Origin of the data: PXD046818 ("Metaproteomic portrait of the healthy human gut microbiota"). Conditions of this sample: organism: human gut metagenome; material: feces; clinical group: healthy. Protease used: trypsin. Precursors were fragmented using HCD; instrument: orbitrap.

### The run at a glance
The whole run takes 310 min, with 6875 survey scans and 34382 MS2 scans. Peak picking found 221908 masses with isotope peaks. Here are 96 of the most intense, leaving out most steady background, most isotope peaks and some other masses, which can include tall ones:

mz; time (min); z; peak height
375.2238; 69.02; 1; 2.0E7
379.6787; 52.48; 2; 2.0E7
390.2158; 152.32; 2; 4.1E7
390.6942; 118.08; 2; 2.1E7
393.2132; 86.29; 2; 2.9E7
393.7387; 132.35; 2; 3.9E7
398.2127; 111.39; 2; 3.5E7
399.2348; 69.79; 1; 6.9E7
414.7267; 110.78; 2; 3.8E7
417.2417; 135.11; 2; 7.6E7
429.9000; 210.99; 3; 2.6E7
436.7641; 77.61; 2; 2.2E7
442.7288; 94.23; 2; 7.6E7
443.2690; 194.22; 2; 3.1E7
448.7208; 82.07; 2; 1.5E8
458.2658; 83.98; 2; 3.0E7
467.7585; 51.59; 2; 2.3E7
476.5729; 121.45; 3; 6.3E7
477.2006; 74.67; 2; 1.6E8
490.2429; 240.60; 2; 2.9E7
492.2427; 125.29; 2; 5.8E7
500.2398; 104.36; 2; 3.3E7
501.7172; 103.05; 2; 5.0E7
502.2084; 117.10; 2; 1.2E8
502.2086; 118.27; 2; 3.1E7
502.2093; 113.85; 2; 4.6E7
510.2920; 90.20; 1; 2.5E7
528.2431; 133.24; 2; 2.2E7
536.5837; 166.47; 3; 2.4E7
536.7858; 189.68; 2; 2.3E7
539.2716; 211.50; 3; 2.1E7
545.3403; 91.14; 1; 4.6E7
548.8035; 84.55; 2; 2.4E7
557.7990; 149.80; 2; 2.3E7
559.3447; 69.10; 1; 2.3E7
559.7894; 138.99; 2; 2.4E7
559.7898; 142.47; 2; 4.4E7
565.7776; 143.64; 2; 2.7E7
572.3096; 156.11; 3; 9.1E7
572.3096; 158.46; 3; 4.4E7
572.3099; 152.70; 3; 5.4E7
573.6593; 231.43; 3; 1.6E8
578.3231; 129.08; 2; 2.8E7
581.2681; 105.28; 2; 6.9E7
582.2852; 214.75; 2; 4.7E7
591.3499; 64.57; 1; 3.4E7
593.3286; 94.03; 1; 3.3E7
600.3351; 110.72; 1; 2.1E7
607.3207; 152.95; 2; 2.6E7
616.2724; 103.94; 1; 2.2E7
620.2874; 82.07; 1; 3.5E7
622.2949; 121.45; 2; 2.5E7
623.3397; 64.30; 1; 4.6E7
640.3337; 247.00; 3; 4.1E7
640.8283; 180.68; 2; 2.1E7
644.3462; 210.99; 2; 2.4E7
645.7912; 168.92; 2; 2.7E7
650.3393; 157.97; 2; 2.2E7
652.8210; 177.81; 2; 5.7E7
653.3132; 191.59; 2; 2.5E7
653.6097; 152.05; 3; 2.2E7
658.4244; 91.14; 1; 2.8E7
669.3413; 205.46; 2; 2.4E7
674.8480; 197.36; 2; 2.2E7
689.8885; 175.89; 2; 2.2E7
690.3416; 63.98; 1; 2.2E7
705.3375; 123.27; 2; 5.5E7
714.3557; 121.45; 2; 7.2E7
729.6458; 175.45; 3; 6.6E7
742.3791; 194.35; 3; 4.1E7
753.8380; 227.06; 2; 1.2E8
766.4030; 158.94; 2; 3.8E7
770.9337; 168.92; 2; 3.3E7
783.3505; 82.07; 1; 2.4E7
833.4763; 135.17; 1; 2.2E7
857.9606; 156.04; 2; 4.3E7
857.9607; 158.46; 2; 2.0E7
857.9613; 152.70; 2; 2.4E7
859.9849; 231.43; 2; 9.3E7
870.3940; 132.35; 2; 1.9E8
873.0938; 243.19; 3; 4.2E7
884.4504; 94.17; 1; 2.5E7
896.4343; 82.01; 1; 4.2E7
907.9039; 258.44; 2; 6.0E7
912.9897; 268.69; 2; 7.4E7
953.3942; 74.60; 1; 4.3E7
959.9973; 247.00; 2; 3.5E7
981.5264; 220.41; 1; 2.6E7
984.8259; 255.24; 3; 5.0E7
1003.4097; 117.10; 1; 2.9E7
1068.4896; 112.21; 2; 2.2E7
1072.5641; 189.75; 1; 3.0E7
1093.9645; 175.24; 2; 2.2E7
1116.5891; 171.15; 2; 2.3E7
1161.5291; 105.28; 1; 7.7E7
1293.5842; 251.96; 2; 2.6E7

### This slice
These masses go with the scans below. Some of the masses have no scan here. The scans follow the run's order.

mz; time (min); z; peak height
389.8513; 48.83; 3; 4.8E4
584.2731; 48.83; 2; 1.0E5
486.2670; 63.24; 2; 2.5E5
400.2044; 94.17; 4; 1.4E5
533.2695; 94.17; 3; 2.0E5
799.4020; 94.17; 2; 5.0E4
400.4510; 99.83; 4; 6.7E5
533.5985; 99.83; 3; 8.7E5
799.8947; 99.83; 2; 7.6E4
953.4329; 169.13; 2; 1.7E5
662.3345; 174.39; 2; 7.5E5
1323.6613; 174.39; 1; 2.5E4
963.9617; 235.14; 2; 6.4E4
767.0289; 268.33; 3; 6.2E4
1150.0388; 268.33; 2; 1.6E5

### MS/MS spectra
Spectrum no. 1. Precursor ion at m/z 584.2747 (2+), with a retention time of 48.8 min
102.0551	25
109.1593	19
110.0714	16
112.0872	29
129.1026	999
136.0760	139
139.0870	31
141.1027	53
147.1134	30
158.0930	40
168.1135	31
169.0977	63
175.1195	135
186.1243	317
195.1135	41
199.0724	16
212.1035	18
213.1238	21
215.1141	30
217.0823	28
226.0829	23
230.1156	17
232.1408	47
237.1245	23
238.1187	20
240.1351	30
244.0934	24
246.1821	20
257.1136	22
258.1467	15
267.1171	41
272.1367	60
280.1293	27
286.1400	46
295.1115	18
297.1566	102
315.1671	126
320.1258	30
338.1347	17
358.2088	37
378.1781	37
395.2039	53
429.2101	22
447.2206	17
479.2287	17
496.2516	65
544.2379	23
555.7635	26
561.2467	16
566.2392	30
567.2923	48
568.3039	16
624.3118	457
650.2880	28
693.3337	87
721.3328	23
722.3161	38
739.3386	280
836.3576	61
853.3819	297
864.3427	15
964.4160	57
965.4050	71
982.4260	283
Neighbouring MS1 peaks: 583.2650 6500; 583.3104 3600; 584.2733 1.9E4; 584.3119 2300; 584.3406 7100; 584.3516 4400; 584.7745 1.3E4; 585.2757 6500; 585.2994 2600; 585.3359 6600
Suggested sequence: GKENN[Deamidated]GATYGR
Confidence: almost certain, 99%
Next best: n/a
Explained peaks: 175.1195 (y1) | 232.1408 (y2) | 395.2039 (y3) | 496.2516 (y4) | 567.2923 (y5) | 624.3118 (y6) | 739.3386 (y7) | 853.3819 (y8) | 982.4260 (y9) | 555.7635 (y10++) | 186.1243 (b2) | 315.1671 (b3) | 429.2101 (b4) | 544.2379 (b5) | 158.0930 (y1-NH3) | 215.1141 (y2-NH3) | 378.1781 (y3-NH3) | 479.2287 (y4-NH3) | 721.3328 (y7-H2O) | 722.3161 (y7-NH3) | 836.3576 (y8-NH3) | 964.4160 (y9-H2O) | 965.4050 (y9-NH3) | 168.1135 (b2-H2O) | 169.0977 (b2-NH3) | 297.1566 (b3-H2O) | 212.1035 (int. GAT-H2O) | 226.0829 (int. EN-H2O) | 230.1156 (int. GAT) | 240.1351 (int. KE-H2O) | 244.0934 (int. EN) | 258.1467 (int. KE) | 102.0551 (Imm-E) | 112.0872 (Imm-R-NH3) | 136.0760 (Imm-Y)

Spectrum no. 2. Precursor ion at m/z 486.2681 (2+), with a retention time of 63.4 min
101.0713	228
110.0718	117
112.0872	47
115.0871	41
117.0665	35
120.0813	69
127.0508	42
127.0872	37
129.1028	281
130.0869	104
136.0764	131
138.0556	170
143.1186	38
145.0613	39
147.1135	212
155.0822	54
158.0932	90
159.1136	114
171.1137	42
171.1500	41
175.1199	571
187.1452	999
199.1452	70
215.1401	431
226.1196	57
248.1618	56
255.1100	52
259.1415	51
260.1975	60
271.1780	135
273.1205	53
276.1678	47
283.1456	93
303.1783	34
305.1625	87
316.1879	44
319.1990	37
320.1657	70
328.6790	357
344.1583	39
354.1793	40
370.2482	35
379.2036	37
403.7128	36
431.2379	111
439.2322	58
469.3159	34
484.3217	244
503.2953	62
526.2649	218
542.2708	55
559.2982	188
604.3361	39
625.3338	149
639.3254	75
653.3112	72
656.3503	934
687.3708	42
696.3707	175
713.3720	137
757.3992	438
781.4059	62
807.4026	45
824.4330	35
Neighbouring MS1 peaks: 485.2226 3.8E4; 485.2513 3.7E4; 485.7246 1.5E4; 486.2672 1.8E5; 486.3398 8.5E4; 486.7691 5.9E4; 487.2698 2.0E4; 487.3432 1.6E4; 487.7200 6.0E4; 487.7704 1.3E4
Suggested sequence: TLTPQQQR
Confidence: about even, 50%
Next best: TITPQQQR (about even, 50%)
The sequence fits with Ile and with Leu.
Explained peaks (top candidate): 175.1199 (y1) | 303.1783 (y2) | 431.2379 (y3) | 559.2982 (y4) | 656.3503 (y5) | 328.6790 (y5++) | 757.3992 (y6) | 379.2036 (y6++) | 215.1401 (b2) | 316.1879 (b3) | 158.0932 (y1-NH3) | 542.2708 (y4-NH3) | 639.3254 (y5-NH3) | 320.1657 (y5-NH3++) | 187.1452 (a2) | 226.1196 (int. PQ) | 354.1793 (int. PQQ) | 101.0713 (Imm-Q) | 112.0872 (Imm-R-NH3)

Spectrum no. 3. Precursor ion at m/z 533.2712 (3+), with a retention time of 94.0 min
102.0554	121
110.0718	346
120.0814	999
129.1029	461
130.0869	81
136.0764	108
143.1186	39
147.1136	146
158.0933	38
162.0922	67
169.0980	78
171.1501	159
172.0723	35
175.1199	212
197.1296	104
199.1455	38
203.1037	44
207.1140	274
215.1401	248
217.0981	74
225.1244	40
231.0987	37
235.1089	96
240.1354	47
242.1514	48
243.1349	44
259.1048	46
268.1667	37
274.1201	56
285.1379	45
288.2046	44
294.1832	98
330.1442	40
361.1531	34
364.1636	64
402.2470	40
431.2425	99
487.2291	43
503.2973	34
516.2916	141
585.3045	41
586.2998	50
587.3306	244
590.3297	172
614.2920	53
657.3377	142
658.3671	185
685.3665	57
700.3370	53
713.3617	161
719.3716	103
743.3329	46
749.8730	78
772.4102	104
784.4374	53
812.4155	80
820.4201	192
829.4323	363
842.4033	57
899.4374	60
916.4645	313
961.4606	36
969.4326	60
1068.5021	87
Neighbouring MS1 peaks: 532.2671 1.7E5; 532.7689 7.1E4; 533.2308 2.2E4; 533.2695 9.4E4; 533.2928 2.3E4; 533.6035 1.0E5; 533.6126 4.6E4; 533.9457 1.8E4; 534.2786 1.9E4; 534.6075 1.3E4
Suggested sequence: VVDRDQVEPEHFK
Confidence: almost certain, 98%
Next best: n/a
Explained peaks: 147.1136 (y1) | 294.1832 (y2) | 431.2425 (y3) | 657.3377 (y5) | 700.3370 (y11++) | 749.8730 (y12++) | 199.1455 (b2) | 585.3045 (b5) | 713.3617 (b6) | 129.1029 (y1-H2O) | 130.0869 (y1-NH3) | 171.1501 (a2) | 685.3665 (a6) | 364.1636 (int. PEH) | 102.0554 (Imm-E) | 110.0718 (Imm-H) | 120.0814 (Imm-F)

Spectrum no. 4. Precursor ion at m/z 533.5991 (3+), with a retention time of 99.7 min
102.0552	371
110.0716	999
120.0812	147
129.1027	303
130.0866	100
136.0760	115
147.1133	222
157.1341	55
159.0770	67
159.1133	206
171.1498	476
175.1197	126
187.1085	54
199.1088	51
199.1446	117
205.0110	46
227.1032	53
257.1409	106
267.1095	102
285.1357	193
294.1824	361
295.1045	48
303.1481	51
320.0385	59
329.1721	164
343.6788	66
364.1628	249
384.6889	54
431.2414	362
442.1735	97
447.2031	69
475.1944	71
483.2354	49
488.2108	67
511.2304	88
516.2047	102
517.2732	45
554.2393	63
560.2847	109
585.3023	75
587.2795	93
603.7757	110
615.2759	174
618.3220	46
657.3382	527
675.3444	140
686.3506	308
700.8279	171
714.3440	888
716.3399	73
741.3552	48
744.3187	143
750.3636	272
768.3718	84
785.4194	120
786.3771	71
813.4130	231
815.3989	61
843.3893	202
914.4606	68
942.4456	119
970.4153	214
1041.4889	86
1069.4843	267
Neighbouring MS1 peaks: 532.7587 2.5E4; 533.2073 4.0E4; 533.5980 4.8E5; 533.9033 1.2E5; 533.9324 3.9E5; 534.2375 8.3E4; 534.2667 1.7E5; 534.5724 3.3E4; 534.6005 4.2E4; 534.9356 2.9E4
Against scan 3, the neutral mass is about 0.98 Da heavier. Shared peaks include scan 3's b2, b5, y1, y2, y3 and y5. Shifted by that mass, divided by the ion's charge: that scan's b6 to 714.3440, y11++ to 700.8279, y12++ to 750.3636.
Suggested sequence: VVDRDQ[Deamidated]VEPEHFK
Confidence: almost certain, 99%
Next best: n/a
Explained peaks: 147.1133 (y1) | 294.1824 (y2) | 431.2414 (y3) | 560.2847 (y4) | 657.3382 (y5) | 329.1721 (y5++) | 786.3771 (y6) | 700.8279 (y11++) | 750.3636 (y12++) | 199.1446 (b2) | 585.3023 (b5) | 714.3440 (b6) | 813.4130 (b7) | 129.1027 (y1-H2O) | 130.0866 (y1-NH3) | 768.3718 (y6-H2O) | 384.6889 (y6-H2O++) | 741.3552 (y12-H2O++) | 171.1498 (a2) | 686.3506 (a6) | 785.4194 (a7) | 199.1088 (int. EP-CO) | 227.1032 (int. EP) | 257.1409 (int. HF-CO) | 267.1095 (int. EH) | 285.1357 (int. HF) | 364.1628 (int. PEH) | 511.2304 (int. PEHF) | 516.2047 (int. DRDQ[Deamidated]) | 102.0552 (Imm-E) | 110.0716 (Imm-H) | 120.0812 (Imm-F)

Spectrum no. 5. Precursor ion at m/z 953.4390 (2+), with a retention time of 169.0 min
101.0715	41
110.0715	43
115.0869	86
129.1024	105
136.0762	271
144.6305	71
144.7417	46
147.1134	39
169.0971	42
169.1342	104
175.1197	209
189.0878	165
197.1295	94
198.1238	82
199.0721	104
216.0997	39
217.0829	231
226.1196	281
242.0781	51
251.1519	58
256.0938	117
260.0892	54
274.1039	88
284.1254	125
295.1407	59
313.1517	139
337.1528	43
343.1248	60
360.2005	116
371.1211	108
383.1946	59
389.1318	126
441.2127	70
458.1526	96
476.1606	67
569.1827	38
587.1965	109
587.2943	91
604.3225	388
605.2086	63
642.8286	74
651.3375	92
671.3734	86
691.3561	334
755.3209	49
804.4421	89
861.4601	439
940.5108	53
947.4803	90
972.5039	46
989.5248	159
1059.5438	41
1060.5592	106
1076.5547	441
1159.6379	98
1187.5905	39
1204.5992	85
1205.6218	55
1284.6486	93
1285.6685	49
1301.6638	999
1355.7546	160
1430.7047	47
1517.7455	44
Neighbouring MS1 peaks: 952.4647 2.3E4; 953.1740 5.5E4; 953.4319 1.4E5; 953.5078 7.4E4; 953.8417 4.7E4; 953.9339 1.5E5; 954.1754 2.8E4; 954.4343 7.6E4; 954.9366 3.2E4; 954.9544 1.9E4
Suggested sequence: DTGDSEPQSQGLSPFGQR
Confidence: almost certain, 99%
Next best: n/a
Explained peaks: 175.1197 (y1) | 360.2005 (y3) | 604.3225 (y5) | 691.3561 (y6) | 804.4421 (y7) | 861.4601 (y8) | 989.5248 (y9) | 1076.5547 (y10) | 1204.5992 (y11) | 1301.6638 (y12) | 651.3375 (y12++) | 1430.7047 (y13) | 1517.7455 (y14) | 217.0829 (b2) | 274.1039 (b3) | 389.1318 (b4) | 476.1606 (b5) | 605.2086 (b6) | 587.2943 (y5-NH3) | 972.5039 (y9-NH3) | 1187.5905 (y11-NH3) | 1284.6486 (y12-NH3) | 642.8286 (y12-NH3++) | 199.0721 (b2-H2O) | 256.0938 (b3-H2O) | 371.1211 (b4-H2O) | 458.1526 (b5-H2O) | 587.1965 (b6-H2O) | 189.0878 (a2) | 198.1238 (int. PQ-CO) | 216.0997 (int. QS) | 226.1196 (int. PQ) | 242.0781 (int. GDS-H2O) | 260.0892 (int. GDS) | 295.1407 (int. PQS-H2O) | 313.1517 (int. PQS) | 441.2127 (int. PQSQ) | 101.0715 (Imm-Q)

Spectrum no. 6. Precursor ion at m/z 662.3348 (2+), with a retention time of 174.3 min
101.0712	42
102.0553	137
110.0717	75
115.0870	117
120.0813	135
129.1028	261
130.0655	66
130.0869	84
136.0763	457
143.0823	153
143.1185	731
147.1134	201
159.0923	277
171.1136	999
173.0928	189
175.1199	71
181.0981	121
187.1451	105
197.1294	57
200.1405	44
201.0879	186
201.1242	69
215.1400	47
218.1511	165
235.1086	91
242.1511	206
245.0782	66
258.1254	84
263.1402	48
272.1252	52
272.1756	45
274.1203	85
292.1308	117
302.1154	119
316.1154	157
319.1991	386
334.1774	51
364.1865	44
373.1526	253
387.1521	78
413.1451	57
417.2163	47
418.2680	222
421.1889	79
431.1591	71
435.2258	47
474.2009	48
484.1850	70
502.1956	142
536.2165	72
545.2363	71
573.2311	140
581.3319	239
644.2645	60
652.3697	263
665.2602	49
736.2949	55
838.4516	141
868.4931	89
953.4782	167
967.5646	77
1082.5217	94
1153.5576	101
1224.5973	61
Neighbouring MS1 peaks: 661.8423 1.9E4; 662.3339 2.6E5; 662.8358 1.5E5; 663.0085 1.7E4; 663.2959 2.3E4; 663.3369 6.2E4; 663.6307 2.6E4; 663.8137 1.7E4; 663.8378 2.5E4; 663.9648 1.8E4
Suggested sequence: VAAEDWAYVTAK
Confidence: almost certain, 99%
Next best: n/a
Explained peaks: 147.1134 (y1) | 218.1511 (y2) | 319.1991 (y3) | 418.2680 (y4) | 581.3319 (y5) | 652.3697 (y6) | 838.4516 (y7) | 953.4782 (y8) | 1082.5217 (y9) | 1153.5576 (y10) | 1224.5973 (y11) | 171.1136 (b2) | 242.1511 (b3) | 129.1028 (y1-H2O) | 130.0869 (y1-NH3) | 200.1405 (y2-H2O) | 201.1242 (y2-NH3) | 143.1185 (a2) | 115.0870 (int. AA-CO) | 143.0823 (int. AA) | 173.0928 (int. TA) | 201.0879 (int. AE) | 235.1086 (int. AY) | 245.0782 (int. ED) | 258.1254 (int. WA) | 263.1402 (int. YV) | 272.1252 (int. AAE) | 274.1203 (int. DW-CO) | 302.1154 (int. DW) | 316.1154 (int. AED) | 334.1774 (int. AYV) | 364.1865 (int. YVT) | 373.1526 (int. DWA) | 387.1521 (int. AAED) | 413.1451 (int. EDW-H2O) | 421.1889 (int. WAY) | 431.1591 (int. EDW) | 435.2258 (int. AYVT) | 502.1956 (int. AEDW) | 536.2165 (int. DWAY) | 102.0553 (Imm-E) | 136.0763 (Imm-Y) | 159.0923 (Imm-W)

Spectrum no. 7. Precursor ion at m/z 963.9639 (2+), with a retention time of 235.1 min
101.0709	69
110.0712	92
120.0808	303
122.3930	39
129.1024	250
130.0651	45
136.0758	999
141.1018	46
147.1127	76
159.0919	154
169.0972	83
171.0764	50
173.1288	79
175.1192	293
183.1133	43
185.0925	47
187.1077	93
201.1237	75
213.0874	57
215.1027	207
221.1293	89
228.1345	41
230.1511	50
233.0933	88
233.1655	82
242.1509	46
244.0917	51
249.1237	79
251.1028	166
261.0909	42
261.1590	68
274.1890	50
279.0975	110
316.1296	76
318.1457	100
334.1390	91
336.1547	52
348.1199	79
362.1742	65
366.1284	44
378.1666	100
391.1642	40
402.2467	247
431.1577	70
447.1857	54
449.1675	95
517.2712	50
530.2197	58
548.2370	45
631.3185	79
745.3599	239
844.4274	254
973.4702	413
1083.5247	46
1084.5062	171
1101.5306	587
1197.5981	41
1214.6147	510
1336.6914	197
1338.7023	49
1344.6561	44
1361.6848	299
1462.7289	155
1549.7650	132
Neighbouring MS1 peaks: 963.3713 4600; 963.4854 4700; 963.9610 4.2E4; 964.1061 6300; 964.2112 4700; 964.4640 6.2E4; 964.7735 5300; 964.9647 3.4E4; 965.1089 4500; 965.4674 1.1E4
Suggested sequence: VDYSTFLQEVNNDQVR
Confidence: almost certain, 99%
Next best: n/a
Explained peaks: 175.1192 (y1) | 274.1890 (y2) | 402.2467 (y3) | 517.2712 (y4) | 631.3185 (y5) | 745.3599 (y6) | 844.4274 (y7) | 973.4702 (y8) | 1101.5306 (y9) | 1214.6147 (y10) | 1361.6848 (y11) | 1462.7289 (y12) | 1549.7650 (y13) | 215.1027 (b2) | 378.1666 (b3) | 1083.5247 (y9-H2O) | 1084.5062 (y9-NH3) | 1197.5981 (y10-NH3) | 1344.6561 (y11-NH3) | 447.1857 (b4-H2O) | 548.2370 (b5-H2O) | 187.1077 (a2) | 221.1293 (int. TF-CO) | 228.1345 (int. QV) | 233.0933 (int. YS-H2O) | 233.1655 (int. FL-CO) | 242.1509 (int. LQ) | 244.0917 (int. DQ) | 249.1237 (int. TF) | 251.1028 (int. YS) | 261.1590 (int. FL) | 279.0975 (int. DY) | 318.1457 (int. STF-H2O) | 336.1547 (int. STF) | 348.1199 (int. DYS-H2O) | 366.1284 (int. DYS) | 101.0709 (Imm-Q) | 120.0808 (Imm-F) | 136.0758 (Imm-Y)

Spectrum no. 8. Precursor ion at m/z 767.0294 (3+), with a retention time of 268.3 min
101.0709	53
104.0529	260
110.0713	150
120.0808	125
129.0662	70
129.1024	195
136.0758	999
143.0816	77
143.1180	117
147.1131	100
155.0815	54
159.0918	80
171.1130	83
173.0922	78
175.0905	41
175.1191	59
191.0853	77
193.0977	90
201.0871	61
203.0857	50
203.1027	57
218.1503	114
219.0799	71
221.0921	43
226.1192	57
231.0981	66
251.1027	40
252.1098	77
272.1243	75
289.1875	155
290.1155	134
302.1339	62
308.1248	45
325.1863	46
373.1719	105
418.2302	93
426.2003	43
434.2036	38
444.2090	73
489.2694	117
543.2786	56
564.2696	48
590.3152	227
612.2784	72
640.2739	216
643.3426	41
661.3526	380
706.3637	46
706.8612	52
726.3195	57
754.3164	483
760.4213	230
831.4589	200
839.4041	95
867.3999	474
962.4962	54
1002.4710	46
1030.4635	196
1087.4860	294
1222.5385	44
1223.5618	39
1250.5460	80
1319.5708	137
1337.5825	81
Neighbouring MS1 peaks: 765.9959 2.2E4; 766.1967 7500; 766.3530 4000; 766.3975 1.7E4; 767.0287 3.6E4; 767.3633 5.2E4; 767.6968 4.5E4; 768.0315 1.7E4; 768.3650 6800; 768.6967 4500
Suggested sequence: [Gln->pyro-Glu]-QYDIHNLYGYSMAVATAEAAK
Confidence: almost certain, 99%
Next best: n/a
Explained peaks: 147.1131 (y1) | 218.1503 (y2) | 289.1875 (y3) | 418.2302 (y4) | 489.2694 (y5) | 590.3152 (y6) | 661.3526 (y7) | 760.4213 (y8) | 831.4589 (y9) | 962.4962 (y10) | 640.2739 (b5) | 754.3164 (b6) | 867.3999 (b7) | 434.2036 (b7++) | 1030.4635 (b8) | 1087.4860 (b9) | 1250.5460 (b10) | 1337.5825 (b11) | 129.1024 (y1-H2O) | 643.3426 (y7-H2O) | 1319.5708 (b11-H2O) | 612.2784 (a5) | 726.3195 (a6) | 839.4041 (a7) | 1002.4710 (a8) | 143.0816 (int. AA) | 143.1180 (int. AV-CO) | 155.0815 (int. AT-H2O) | 171.1130 (int. AV) | 173.0922 (int. AT) | 175.0905 (int. MA-CO) | 191.0853 (int. SM-CO) | 193.0977 (int. YG-CO) | 201.0871 (int. AE) | 203.0857 (int. MA) | 219.0799 (int. SM) | 221.0921 (int. YG) | 251.1027 (int. YS) | 252.1098 (int. HN) | 272.1243 (int. AEA) | 290.1155 (int. SMA) | 302.1339 (int. TAE) | 308.1248 (int. GYS) | 373.1719 (int. ATAE) | 101.0709 (Imm-Q) | 104.0529 (Imm-M) | 110.0713 (Imm-H) | 136.0758 (Imm-Y)

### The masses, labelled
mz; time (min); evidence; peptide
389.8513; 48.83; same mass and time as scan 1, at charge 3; GKENN[Deamidated]GATYGR
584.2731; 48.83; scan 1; GKENN[Deamidated]GATYGR
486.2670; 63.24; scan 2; TLTPQQQR (I or L uncertain)
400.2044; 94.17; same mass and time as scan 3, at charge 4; VVDRDQVEPEHFK
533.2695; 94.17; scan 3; VVDRDQVEPEHFK
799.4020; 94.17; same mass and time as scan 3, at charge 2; VVDRDQVEPEHFK
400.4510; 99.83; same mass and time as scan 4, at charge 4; VVDRDQ[Deamidated]VEPEHFK
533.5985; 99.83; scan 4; VVDRDQ[Deamidated]VEPEHFK
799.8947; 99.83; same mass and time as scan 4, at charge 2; VVDRDQ[Deamidated]VEPEHFK
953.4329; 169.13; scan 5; DTGDSEPQSQGLSPFGQR
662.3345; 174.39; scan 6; VAAEDWAYVTAK
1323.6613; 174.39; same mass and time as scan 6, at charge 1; VAAEDWAYVTAK
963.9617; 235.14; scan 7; VDYSTFLQEVNNDQVR
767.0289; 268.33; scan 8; [Gln->pyro-Glu]-QYDIHNLYGYSMAVATAEAAK
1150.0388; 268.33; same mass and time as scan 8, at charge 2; [Gln->pyro-Glu]-QYDIHNLYGYSMAVATAEAAK